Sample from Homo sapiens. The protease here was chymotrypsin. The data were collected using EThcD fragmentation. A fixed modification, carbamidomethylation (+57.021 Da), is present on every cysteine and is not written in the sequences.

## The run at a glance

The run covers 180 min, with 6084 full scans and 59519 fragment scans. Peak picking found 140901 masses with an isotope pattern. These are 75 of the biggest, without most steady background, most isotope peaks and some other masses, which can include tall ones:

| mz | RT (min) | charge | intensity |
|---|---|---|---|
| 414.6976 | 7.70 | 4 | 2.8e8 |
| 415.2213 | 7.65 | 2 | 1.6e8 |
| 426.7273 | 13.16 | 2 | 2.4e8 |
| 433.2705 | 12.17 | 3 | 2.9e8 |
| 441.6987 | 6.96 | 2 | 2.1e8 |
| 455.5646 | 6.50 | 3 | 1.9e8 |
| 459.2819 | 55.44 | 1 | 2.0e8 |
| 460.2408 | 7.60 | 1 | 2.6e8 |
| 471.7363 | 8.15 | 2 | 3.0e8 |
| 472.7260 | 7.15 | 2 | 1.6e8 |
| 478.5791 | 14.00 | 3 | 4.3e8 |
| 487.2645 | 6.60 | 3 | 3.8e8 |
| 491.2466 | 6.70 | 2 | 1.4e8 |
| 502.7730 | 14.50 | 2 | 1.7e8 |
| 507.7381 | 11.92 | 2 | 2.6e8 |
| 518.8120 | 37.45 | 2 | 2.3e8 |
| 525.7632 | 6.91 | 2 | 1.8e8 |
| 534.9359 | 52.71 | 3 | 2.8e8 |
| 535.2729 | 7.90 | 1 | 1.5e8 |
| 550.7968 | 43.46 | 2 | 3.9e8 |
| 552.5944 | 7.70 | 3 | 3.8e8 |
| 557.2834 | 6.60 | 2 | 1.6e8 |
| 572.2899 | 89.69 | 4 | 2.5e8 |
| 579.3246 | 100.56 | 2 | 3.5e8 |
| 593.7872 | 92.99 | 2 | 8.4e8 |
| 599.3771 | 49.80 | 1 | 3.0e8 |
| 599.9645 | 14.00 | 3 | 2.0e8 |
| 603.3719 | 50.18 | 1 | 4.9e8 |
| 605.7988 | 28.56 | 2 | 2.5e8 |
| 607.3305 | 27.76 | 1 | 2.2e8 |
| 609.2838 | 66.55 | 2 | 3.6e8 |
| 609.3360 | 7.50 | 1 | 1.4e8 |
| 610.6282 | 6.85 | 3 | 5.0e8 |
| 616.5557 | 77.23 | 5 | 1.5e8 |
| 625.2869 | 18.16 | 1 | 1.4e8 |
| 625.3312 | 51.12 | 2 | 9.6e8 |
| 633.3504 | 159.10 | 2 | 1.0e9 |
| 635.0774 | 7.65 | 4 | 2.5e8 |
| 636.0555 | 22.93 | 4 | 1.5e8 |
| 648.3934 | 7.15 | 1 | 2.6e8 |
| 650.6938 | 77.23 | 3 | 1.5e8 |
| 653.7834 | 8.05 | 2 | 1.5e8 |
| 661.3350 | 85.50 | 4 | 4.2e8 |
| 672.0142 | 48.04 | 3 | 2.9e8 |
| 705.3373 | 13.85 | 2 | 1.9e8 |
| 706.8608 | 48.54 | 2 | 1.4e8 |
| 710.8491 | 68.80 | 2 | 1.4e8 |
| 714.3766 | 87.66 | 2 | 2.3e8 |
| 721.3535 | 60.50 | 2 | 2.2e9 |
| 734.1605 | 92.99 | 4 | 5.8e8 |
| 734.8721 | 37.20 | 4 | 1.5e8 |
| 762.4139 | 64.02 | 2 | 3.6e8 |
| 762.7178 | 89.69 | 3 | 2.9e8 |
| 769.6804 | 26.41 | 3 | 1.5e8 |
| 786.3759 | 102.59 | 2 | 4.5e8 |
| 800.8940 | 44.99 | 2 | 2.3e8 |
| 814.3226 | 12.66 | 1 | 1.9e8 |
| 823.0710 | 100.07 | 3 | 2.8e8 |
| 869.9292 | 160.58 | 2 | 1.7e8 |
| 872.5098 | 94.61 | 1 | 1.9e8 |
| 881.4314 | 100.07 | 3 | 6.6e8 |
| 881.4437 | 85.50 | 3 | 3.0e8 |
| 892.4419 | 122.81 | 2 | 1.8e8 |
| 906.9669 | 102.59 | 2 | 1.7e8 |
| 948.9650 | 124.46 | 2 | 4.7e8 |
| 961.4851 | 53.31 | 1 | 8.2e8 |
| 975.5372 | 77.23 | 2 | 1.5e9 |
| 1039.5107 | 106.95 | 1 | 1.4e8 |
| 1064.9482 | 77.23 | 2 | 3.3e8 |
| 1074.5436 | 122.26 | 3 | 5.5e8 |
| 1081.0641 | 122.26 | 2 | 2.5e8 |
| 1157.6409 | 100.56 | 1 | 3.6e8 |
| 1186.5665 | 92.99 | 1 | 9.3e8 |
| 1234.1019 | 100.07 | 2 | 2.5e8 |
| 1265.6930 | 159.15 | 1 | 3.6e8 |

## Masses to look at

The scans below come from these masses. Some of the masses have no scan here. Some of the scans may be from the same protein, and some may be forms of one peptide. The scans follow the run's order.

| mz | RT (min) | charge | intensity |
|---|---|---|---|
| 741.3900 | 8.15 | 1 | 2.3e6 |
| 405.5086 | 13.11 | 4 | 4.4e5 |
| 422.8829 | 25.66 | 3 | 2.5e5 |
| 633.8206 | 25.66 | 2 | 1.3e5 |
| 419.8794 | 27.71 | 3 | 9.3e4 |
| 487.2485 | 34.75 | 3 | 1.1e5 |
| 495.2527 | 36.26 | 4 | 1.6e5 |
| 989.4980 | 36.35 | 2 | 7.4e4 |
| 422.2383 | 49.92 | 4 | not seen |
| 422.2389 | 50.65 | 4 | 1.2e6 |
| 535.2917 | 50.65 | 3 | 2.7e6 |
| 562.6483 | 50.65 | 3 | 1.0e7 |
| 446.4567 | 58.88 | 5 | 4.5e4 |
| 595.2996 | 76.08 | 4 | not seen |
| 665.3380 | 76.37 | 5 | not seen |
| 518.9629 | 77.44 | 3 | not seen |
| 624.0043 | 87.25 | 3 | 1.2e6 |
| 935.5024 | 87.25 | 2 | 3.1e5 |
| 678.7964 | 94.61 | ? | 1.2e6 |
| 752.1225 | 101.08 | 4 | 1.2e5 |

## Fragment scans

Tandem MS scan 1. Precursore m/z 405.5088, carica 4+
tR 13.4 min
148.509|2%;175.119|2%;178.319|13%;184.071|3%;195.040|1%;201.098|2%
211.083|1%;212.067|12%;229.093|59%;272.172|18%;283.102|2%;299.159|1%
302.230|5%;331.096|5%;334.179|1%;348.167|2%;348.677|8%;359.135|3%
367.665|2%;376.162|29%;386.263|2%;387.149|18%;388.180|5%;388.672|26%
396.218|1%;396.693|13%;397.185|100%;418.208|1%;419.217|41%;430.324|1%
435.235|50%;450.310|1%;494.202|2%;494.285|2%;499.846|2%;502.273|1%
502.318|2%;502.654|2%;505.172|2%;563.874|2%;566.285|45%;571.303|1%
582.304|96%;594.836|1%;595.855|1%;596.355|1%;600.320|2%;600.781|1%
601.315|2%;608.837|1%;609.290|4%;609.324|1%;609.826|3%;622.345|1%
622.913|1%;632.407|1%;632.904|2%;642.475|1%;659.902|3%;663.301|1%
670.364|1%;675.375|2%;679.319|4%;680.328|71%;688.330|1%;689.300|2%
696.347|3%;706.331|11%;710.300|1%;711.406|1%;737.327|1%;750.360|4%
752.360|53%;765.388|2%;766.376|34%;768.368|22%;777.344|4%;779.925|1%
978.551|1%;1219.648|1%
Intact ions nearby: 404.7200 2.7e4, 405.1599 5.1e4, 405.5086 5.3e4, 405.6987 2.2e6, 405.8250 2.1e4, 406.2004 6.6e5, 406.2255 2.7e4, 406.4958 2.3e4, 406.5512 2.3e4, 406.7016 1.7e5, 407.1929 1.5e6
Best hit: KRKVIEKVQHIQL (90%)
Peak assignments:
c2	302.230
c6(2+)	386.263
c3	430.324
c7(2+)	450.310
z4	494.285
c8(2+)	499.846
c12(3+)	502.318
c12(3+) M+1	502.654
c9(2+)	563.874
z10(2+)	595.855
z10(2+) M+1	596.355
z5	622.345
c10(2+)	632.407
c10(2+) M+1	632.904
c5	642.475
z11(2+)	659.902
z8	978.551

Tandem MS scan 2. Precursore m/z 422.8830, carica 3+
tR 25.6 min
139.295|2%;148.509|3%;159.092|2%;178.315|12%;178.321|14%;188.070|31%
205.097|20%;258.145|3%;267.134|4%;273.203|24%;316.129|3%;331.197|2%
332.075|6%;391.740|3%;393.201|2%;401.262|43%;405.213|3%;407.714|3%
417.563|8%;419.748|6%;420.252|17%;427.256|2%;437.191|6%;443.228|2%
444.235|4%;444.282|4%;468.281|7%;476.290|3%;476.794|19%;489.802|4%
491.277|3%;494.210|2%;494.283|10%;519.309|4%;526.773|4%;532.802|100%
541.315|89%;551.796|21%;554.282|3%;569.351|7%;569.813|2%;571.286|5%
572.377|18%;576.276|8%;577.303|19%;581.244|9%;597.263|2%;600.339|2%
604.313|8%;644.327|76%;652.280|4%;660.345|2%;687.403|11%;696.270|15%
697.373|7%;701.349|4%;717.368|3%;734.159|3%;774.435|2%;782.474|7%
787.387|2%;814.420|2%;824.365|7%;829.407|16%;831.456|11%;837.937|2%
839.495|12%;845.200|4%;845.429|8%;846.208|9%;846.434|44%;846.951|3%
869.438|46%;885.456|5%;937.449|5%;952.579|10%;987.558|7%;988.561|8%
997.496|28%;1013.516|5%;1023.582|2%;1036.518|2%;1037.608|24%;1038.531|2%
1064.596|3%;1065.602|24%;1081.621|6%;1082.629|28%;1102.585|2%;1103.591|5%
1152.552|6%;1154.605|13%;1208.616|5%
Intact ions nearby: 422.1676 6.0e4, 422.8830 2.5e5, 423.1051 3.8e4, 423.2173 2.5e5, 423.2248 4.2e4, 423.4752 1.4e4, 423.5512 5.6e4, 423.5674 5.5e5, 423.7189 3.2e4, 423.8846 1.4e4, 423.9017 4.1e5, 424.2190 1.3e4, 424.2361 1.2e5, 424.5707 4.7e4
Best hit: VDVLKDSGRDY (90%)
Peak assignments:
c3	331.197
b8(2+)	407.714
b4	427.256
z3	437.191
c4	444.282
z4	494.210
c9(2+)	494.283
y9(2+)	526.773
c10(2+)	551.796
c5	572.377
z10(2+)	576.276
z5	581.244
y5	597.263
c6	687.403
z6	696.270
c7	774.435
z7	824.365
c8	831.456
z8	937.449
c9	987.558
z9	1036.518
c10	1102.585
z10+H	1152.552

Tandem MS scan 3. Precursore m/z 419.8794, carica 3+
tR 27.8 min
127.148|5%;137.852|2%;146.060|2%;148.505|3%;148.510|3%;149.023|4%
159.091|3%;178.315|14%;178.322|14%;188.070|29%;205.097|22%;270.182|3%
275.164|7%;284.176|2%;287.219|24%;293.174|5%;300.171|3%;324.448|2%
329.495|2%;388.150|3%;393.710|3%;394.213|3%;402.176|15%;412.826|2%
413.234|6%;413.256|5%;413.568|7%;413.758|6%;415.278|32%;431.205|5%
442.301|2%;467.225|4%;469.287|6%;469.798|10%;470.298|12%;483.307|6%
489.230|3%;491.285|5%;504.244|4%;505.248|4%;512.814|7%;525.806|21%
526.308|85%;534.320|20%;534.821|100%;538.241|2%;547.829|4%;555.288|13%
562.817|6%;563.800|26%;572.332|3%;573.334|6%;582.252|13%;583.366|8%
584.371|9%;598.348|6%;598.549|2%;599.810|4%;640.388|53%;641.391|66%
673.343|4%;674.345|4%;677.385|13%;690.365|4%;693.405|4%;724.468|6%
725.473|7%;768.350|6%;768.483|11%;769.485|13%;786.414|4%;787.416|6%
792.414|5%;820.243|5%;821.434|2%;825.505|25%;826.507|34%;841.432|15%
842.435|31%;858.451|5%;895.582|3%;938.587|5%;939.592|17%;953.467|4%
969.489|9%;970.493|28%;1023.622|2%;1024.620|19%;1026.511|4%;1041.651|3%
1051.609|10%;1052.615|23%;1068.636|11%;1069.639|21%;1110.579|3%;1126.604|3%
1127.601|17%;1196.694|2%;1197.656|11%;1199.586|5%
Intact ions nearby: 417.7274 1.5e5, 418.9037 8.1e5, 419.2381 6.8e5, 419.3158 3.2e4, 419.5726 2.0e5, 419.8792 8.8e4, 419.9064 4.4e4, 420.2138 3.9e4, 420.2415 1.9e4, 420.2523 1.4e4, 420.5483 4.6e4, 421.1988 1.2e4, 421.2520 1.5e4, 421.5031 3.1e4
Best hit: TNYADSVKGRF (90%)
Peak assignments:
b8-H2O(2+)	431.205
c4	467.225
z4	491.285
c10(2+)	555.288
c5	582.252
z6	677.385
y6	693.405
c7	768.350
z7	792.414
c9	953.467
z9	1026.511

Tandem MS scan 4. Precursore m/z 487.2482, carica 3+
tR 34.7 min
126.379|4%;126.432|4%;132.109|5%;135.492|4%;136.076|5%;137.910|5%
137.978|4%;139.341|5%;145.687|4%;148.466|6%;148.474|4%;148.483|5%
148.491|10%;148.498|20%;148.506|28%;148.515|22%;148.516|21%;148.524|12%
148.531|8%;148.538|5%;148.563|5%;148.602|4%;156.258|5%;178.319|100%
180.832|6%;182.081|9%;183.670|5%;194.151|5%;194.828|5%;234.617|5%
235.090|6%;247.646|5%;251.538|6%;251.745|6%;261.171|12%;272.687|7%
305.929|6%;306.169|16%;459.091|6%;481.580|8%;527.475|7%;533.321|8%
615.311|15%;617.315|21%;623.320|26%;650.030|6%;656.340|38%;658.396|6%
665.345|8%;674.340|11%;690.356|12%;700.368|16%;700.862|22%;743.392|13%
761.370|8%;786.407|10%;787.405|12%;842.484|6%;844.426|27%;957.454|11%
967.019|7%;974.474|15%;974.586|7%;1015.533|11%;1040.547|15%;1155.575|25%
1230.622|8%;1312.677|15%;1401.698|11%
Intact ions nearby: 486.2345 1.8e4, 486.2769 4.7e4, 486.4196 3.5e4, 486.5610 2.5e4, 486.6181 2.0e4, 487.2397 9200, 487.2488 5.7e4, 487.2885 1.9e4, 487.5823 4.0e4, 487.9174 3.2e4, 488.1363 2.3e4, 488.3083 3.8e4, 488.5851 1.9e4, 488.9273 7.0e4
Best hit: EVSNRPSGVPDRF (99%)
Peak assignments:
z2	306.169
z5	617.315
c12(2+)	656.340
z6	674.340
y6	690.356
c6	700.368
z7	761.370
c7	787.405
c8	844.426
z9+H	1015.533
c10	1040.547
c11	1155.575
y12-H2O	1312.677

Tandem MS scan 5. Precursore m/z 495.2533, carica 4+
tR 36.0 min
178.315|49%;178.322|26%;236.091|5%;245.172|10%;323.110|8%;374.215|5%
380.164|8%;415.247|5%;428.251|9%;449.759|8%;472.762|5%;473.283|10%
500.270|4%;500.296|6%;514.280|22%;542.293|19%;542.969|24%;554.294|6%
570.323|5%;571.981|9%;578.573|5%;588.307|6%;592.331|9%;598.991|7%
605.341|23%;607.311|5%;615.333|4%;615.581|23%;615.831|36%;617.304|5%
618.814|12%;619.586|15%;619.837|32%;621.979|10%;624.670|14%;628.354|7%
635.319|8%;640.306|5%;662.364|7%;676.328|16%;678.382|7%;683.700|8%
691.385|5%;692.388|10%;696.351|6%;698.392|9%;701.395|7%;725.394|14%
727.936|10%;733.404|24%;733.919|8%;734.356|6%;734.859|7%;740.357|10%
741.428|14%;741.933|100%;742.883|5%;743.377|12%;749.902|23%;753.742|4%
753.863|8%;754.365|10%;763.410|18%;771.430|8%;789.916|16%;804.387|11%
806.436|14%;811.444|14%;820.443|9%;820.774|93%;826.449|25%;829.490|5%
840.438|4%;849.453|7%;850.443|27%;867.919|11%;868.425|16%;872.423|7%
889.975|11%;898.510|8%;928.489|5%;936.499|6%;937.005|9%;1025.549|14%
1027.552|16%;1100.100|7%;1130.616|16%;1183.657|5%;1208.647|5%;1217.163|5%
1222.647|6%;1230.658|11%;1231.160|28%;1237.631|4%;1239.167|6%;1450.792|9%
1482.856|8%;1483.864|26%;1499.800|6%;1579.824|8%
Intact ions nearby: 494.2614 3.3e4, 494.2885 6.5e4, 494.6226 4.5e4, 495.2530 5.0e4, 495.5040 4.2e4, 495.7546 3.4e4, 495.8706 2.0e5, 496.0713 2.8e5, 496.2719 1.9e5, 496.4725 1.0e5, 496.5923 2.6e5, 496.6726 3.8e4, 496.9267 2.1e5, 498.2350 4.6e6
Best hit: AREVDLKDYEDQQKQL (90%)
Peak assignments:
c2	245.172
c3	374.215
c7(2+)	415.247
c8(2+)	472.762
c4	473.283
z4	500.296
c9(2+)	554.294
c5	588.307
c10(2+)	618.814
c15(3+)	621.979
z5	628.354
c11(2+)	676.328
z11(2+)	696.351
c6	701.395
c12(2+)	740.357
z6	743.377
z12(2+)	753.863
z12(2+) M+1	754.365
c13(2+)	804.387
c7	829.490
z14(2+)	867.919
z14(2+) M+1	868.425
z7	872.423

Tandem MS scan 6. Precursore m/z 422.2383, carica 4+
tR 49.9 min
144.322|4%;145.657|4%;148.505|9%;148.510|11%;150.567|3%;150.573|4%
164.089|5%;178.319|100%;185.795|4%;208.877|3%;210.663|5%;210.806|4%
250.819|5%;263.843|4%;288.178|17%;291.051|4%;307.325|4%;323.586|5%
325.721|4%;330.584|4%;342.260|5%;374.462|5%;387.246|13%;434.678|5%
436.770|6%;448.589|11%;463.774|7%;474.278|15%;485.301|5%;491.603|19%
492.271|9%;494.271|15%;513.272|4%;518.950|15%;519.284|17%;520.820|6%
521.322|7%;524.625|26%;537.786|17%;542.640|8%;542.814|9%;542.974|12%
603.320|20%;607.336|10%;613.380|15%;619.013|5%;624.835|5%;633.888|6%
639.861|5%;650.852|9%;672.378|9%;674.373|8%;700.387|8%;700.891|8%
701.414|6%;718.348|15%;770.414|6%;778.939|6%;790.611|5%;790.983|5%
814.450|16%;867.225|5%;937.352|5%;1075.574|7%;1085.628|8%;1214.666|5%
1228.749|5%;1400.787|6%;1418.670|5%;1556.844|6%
Best hit: NRVSEDLRSRIEVL (99%)
Peak assignments:
c2	288.178
c3	387.246
y7(2+)	436.770
c11(3+)	448.589
c4	474.278
z8(2+)	485.301
c12(3+)	491.603
c8(2+)	494.271
b13(3+)	518.950
b13(3+) M+1	519.284
c9(2+)	537.786
z9(2+)	542.814
c5	603.320
z10(2+)	607.336
z5	613.380
z11(2+)	650.852
c11(2+)	672.378
z12(2+)	700.387
z12(2+) M+1	700.891
z6+H	701.414
c6	718.348
z9+H	1085.628
z10+H	1214.666

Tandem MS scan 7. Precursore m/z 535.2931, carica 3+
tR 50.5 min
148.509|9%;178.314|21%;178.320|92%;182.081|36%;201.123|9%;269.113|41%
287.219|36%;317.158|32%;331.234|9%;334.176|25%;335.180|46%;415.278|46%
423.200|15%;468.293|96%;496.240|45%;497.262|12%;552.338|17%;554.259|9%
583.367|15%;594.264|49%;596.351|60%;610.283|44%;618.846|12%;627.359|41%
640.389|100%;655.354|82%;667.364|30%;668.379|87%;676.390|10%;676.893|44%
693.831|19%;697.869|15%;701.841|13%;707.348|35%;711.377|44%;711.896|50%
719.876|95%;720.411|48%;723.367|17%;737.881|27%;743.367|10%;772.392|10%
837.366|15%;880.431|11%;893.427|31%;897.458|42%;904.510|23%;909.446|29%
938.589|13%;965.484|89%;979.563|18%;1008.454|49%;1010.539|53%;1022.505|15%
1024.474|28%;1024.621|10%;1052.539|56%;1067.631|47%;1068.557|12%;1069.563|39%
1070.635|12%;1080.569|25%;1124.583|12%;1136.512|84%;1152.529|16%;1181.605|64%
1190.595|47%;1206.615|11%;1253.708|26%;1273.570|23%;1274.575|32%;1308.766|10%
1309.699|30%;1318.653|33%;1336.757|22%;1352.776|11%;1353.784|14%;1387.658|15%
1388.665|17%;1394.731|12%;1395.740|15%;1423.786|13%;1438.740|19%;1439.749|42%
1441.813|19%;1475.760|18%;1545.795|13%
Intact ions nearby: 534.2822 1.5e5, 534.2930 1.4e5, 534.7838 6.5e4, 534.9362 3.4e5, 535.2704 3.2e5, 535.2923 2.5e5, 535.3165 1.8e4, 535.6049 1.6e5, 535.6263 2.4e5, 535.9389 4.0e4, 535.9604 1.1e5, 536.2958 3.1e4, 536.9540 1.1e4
Best hit: IRQAPGKGLEWVSY (99%)
Peak assignments:
y1	182.081
y2	269.113
c2	287.219
c3	415.278
y4	554.259
c5	583.367
b11(2+)	618.846
c11(2+)	627.359
c6	640.389
b12(2+)	668.379
c12(2+)	676.893
b13(2+)	711.896
c13(2+)	720.411
z13(2+)	737.881
c9	938.589
z8	965.484
z9	1022.505
c10	1067.631
z11	1190.595
y11	1206.615
c11	1253.708
z12	1318.653
c12	1352.776
c12 M+1	1353.784
z13+H	1475.760
Likely interfering peptide: TVLHQDWLNGKEY, charge 3, m/z 534.94; its peaks: b2 201.123, y4 496.240, y5 610.283, y6 723.367, b7 880.431, y7 909.446, y8 1024.474, y9 1152.529

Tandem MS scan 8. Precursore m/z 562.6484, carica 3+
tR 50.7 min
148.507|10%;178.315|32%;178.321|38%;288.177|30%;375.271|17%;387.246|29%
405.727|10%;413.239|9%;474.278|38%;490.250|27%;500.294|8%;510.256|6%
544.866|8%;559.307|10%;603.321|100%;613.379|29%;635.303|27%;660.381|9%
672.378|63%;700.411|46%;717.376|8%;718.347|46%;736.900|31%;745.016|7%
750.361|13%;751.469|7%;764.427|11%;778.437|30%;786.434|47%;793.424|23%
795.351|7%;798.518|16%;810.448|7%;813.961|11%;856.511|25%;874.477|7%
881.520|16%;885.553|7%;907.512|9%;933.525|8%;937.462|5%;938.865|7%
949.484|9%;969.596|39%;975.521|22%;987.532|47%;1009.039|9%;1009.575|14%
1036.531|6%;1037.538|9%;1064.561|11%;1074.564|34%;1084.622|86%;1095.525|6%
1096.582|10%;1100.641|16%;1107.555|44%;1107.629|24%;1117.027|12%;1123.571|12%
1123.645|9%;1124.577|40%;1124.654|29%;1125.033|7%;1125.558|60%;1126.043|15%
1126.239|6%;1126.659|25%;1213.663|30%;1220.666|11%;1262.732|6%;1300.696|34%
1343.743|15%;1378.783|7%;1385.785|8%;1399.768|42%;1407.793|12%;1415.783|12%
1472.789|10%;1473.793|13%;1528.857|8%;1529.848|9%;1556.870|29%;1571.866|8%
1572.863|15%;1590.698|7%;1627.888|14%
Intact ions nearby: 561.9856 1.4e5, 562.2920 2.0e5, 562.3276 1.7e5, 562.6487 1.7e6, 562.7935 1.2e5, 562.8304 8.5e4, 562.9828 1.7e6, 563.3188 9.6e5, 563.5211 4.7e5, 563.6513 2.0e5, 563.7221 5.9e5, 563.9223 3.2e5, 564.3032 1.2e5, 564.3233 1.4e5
The same neutral mass as scan 6, in a different charge state. Shared peaks include that scan's c2, c3, c4, c5, c6, c11(2+) and z5.
Best hit: NRVSEDLRSRIEVL (99%)
Peak assignments:
c2	288.177
c3	387.246
c4	474.278
c5	603.321
z5	613.379
c11(2+)	672.378
z6	700.411
c6	718.347
c12(2+)	736.900
z13(2+)	778.437
z7	856.511
z8	969.596
c8	987.532
c9	1074.564
z9	1084.622
y9	1100.641
z11	1300.696
c11	1343.743
z12	1399.768
y12	1415.783
c12	1472.789
c12 M+1	1473.793
z13+H	1556.870

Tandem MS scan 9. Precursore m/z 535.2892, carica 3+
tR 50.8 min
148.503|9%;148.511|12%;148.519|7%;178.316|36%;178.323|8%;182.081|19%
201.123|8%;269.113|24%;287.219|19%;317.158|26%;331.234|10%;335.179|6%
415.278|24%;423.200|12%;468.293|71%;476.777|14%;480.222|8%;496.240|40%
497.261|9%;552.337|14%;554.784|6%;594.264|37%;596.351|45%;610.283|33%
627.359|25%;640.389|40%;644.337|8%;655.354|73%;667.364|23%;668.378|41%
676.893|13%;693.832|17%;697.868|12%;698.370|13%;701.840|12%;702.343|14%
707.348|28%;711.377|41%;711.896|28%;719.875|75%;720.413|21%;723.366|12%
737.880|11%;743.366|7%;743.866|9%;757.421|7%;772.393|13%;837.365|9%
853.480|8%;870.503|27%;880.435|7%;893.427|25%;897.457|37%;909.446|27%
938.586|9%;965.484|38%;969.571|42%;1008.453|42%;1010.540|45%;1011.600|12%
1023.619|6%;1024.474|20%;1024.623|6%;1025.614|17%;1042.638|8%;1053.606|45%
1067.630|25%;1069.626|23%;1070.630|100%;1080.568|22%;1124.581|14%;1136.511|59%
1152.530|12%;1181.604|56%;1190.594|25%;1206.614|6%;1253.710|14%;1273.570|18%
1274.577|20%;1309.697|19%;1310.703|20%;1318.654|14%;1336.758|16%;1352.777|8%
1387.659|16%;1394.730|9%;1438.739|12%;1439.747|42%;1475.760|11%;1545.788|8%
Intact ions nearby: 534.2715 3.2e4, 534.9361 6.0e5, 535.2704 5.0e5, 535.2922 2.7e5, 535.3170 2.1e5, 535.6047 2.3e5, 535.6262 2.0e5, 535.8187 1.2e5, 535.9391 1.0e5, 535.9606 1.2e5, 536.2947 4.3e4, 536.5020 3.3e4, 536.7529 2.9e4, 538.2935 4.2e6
The same precursor as scan 7 and at about the same time. Shared peaks include scan 7's c13(2+), y1, y2, y11, z8, z11, z12 and z13(2+).
Best hit: IRQAPGKGLEWVSY (90%)
Peak assignments:
y1	182.081
y2	269.113
c2	287.219
c3	415.278
c11(2+)	627.359
c6	640.389
b12(2+)	668.378
c12(2+)	676.893
b13(2+)	711.896
c13(2+)	720.413
z13(2+)	737.880
c9	938.586
z8	965.484
c10	1067.630
z11	1190.594
y11	1206.614
c11	1253.710
z12	1318.654
c12	1352.777
z13+H	1475.760
Likely interfering peptide: TVLHQDWLNGKEY, charge 3, m/z 534.94; its peaks: b2 201.123, y4 496.240, y5 610.283, y6 723.366, b7 880.435, y7 909.446, y8 1024.474, y9 1152.530

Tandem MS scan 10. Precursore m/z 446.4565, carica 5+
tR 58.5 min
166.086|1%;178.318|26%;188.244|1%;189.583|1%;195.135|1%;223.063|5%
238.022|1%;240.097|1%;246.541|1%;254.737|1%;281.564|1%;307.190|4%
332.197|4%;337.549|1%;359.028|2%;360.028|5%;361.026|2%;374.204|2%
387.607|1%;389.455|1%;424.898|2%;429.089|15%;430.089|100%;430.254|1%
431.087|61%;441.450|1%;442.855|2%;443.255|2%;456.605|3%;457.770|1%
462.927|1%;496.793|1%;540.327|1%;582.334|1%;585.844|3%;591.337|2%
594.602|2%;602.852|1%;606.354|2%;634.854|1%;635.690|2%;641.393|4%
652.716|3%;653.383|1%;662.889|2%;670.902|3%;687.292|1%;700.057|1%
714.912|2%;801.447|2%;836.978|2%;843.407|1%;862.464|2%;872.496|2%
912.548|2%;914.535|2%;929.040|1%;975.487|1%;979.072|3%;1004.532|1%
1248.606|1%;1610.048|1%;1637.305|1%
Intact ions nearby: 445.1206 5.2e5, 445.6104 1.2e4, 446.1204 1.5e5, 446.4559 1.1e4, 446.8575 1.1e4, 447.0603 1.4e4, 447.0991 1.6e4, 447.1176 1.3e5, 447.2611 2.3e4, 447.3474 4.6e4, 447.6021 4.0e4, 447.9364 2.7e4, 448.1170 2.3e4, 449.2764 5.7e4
Best hit: EQVIAKDLLPSRDRQHLPL (85%)
Peak assignments:
b2-H2O	240.097
c3	374.204
p-H2O(5+)	442.855
c12(3+)	456.605
c8(2+)	457.770
b9-H2O(2+)	496.793
z5	591.337
c11(2+)	606.354
z12(2+)	714.912
c7	801.447
z7	862.464
c8	914.535

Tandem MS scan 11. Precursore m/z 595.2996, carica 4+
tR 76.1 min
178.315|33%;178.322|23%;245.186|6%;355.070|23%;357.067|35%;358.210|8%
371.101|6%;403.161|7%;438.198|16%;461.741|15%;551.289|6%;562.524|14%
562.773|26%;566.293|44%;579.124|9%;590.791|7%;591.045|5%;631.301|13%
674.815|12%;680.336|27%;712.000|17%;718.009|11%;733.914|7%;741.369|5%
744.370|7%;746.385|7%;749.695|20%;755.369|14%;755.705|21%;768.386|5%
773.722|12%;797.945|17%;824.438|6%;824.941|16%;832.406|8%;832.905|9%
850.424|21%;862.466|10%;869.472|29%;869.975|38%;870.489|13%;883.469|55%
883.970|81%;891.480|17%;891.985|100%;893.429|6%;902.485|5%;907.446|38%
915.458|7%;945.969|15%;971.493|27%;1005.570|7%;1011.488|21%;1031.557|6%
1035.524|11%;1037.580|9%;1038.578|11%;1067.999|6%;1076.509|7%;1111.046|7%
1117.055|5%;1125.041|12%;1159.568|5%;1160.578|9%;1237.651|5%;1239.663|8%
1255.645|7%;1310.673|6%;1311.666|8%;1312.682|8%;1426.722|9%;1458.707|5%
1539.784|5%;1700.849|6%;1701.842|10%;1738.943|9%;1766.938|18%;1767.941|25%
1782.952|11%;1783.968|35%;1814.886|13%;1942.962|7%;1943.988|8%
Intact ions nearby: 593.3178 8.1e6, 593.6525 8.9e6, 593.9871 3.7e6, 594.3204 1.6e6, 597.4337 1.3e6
Best hit: EYQKNNKDSHSLTTNIMEIL (99%)
Peak assignments:
y2	245.186
z3	358.210
b3-H2O	403.161
c3	438.198
c7(2+)	461.741
c9(2+)	562.773
c4	566.293
p-H2O(4+)	590.791
p-NH3(4+)	591.045
c10(2+)	631.301
c11(2+)	674.815
c5	680.336
b18(3+)	712.000
b19(3+)	749.695
c19(3+)	755.369
c19(3+) M+1	755.705
c14(2+)	832.406
c14(2+) M+1	832.905
z15(2+)	850.424
z16(2+)	907.446
y16(2+)	915.458
c16(2+)	945.969
z17(2+)	971.493
c17(2+)	1011.488
z9	1031.557
z18(2+)	1035.524
z19(2+)	1117.055
z11	1255.645
z13+H	1458.707
z15+H	1700.849
z15+H M+1	1701.842
z16+H	1814.886

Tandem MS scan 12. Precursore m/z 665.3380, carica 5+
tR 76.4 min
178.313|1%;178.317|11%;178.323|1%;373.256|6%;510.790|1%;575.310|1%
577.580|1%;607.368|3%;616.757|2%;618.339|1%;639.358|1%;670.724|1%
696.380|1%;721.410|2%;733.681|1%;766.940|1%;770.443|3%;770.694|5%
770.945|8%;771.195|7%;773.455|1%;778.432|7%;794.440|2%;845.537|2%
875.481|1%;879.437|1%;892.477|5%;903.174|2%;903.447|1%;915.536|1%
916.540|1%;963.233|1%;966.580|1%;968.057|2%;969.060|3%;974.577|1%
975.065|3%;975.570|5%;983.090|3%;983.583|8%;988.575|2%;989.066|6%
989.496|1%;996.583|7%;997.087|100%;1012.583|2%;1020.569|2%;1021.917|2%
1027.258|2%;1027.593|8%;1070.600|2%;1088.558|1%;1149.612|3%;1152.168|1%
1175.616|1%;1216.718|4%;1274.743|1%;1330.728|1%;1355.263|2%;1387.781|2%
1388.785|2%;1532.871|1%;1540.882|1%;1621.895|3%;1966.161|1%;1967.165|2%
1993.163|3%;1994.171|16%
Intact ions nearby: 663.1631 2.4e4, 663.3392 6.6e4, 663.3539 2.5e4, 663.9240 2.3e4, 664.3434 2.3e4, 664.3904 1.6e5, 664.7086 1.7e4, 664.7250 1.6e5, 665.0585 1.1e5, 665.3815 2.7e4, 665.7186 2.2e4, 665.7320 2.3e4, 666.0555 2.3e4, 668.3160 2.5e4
Best hit: DNLEKETEGLRQEM(+15.99)SKDLEEVKAKVQPY (60%)
Peak assignments:
z5	618.339
y8-NH3	915.536
z8	916.540
y18-H2O(2+)	1088.558

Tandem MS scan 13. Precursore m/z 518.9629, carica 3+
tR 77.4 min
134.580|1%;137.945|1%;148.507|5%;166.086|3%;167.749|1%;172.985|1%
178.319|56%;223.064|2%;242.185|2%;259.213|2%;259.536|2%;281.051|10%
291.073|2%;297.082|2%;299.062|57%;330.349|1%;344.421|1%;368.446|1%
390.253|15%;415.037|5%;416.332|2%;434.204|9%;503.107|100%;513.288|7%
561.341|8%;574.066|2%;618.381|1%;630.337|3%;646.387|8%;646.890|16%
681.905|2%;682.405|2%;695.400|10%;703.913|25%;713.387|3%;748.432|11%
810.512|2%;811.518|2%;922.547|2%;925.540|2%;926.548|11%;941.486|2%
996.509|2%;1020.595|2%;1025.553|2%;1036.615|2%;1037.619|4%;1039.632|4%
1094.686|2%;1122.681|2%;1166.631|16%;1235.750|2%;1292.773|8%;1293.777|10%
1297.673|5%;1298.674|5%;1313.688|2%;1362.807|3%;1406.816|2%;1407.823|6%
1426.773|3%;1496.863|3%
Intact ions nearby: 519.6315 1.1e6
Best hit: IKMKPVPDLVPGNF (99%)
Peak assignments:
y1	166.086
b2	242.185
c2	259.213
c3	390.253
y4	434.204
p-NH3(3+)	513.288
b10(2+)	561.341
c11(2+)	618.381
z6	630.337
c12(2+)	646.890
b13(2+)	695.400
c13(2+)	703.913
z13(2+)	713.387
c7-H	810.512
c7	811.518
c8-H	925.540
c8	926.548
z9	941.486
c9	1039.632
z11	1166.631
c11	1235.750
c12	1292.773
c12 M+1	1293.777
z12	1297.673
z12+H	1298.674
y12	1313.688
c13	1406.816
z13+H	1426.773

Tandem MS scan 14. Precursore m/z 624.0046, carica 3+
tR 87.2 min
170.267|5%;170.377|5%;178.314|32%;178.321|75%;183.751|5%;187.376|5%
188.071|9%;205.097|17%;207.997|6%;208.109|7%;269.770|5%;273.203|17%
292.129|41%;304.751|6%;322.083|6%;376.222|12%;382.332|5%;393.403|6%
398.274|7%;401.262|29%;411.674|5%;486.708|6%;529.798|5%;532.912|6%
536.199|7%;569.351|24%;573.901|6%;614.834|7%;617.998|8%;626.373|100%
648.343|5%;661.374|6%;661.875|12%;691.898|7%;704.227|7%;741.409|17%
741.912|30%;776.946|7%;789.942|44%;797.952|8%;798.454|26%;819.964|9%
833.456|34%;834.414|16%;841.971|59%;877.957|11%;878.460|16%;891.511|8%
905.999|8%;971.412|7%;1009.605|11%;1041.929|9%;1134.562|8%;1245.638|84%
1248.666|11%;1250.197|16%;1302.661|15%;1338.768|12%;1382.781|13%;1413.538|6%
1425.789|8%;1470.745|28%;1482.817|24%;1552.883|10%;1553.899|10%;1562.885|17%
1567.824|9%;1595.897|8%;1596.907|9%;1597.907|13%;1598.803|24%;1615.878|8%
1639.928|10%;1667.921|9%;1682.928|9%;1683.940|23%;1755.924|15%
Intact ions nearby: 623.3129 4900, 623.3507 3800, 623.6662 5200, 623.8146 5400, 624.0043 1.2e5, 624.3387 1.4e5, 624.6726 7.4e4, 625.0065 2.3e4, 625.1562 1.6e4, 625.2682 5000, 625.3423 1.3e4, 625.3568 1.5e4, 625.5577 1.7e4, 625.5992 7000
Best hit: VRQAPGKGLEWVSGISW (99%)
Peak assignments:
y1	205.097
c2	273.203
y2	292.129
c3	401.262
c5	569.351
p-H2O(3+)	617.998
c6	626.373
b12(2+)	661.374
c14(2+)	741.912
b15(2+)	789.942
c15(2+)	798.454
b16(2+)	833.456
y7	834.414
c16(2+)	841.971
z16(2+)	877.957
z16(2+) M+1	878.460
z11	1245.638
z12	1302.661
c12	1338.768
c13	1425.789
z14	1470.745
c14	1482.817
c15	1595.897
c15 M+1	1596.907
c15 M+2	1597.907
z15	1598.803
c16	1682.928
z16+H	1755.924

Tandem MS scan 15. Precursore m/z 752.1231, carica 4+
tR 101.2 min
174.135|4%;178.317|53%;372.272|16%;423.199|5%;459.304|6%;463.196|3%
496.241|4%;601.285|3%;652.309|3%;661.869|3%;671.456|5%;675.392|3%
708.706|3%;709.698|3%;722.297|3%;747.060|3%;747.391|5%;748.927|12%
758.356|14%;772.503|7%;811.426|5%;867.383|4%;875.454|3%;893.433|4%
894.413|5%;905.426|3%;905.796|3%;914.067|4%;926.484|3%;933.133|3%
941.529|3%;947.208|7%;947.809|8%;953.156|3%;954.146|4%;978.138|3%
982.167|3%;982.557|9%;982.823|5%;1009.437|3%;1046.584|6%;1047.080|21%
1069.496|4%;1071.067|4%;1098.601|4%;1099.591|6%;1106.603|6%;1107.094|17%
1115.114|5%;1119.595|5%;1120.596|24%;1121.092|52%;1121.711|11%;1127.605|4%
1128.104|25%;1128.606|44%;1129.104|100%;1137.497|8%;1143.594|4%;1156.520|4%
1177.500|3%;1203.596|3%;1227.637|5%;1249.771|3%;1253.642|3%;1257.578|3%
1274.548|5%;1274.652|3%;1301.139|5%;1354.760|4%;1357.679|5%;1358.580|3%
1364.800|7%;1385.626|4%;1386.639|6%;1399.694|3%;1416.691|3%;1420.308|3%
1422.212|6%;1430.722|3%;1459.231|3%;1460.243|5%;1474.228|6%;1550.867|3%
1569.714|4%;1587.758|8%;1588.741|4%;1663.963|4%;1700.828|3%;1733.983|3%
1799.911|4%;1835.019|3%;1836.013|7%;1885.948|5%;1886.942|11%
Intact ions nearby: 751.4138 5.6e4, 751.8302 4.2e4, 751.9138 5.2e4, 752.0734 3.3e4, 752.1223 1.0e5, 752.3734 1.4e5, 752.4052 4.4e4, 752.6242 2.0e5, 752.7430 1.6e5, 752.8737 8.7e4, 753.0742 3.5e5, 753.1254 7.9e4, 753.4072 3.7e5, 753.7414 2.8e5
Best hit: DCLGCVHPISTQSPDLEPILRHGIQY (90%)
Peak assignments:
c4	463.196
z5	601.285
z11(2+)	661.869
c6	722.297
z14(2+)	811.426
z15(2+)	875.454
c25(3+)	947.809
c9	1069.496
c10	1156.520
c21(2+)	1203.596
c11	1257.578
c12	1385.626
c12 M+1	1386.639
c14	1569.714

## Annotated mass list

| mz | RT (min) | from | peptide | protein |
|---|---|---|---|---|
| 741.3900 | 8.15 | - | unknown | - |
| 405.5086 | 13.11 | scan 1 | KRKVIEKVQHIQL | FGA |
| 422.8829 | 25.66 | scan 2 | VDVLKDSGRDY | APOA1 |
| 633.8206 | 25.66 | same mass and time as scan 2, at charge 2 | VDVLKDSGRDY | APOA1 |
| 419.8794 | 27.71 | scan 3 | TNYADSVKGRF | IGHV3-11 |
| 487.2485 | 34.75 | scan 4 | EVSNRPSGVPDRF | IGLV2-18 |
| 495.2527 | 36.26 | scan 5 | AREVDLKDYEDQQKQL | FGA |
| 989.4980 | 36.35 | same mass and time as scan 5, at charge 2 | AREVDLKDYEDQQKQL | FGA |
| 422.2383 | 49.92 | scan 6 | NRVSEDLRSRIEVL | FGA |
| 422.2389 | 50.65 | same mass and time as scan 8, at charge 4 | NRVSEDLRSRIEVL | FGA |
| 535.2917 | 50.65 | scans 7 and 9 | IRQAPGKGLEWVSY | IGHV3-11 |
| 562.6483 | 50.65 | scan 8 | NRVSEDLRSRIEVL | FGA |
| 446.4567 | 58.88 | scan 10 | EQVIAKDLLPSRDRQHLPL | FGA |
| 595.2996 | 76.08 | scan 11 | EYQKNNKDSHSLTTNIMEIL | FGA |
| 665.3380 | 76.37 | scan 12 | DNLEKETEGLRQEM(+15.99)SKDLEEVKAKVQPY (uncertain) | APOA1, if the peptide is right |
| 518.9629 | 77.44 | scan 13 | IKMKPVPDLVPGNF | FGA |
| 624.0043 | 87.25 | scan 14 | VRQAPGKGLEWVSGISW | IGHV3-9 |
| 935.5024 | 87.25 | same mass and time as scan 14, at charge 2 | VRQAPGKGLEWVSGISW | IGHV3-9 |
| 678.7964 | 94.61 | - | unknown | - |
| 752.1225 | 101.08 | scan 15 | DCLGCVHPISTQSPDLEPILRHGIQY | KNG1 |

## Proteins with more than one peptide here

- Scans 1, 5, 6, 8, 10, 11 and 13: 6 peptides of Fibrinogen alpha chain (FGA, P02671). These scans cover residues 94-113, 128-154 and 189-237 of its 866 residues.
- Scans 3, 7 and 9: 2 peptides of Immunoglobulin heavy variable 3-11 (IGHV3-11, P01762). These scans cover residues 56-69 and 77-87 of its 117 residues.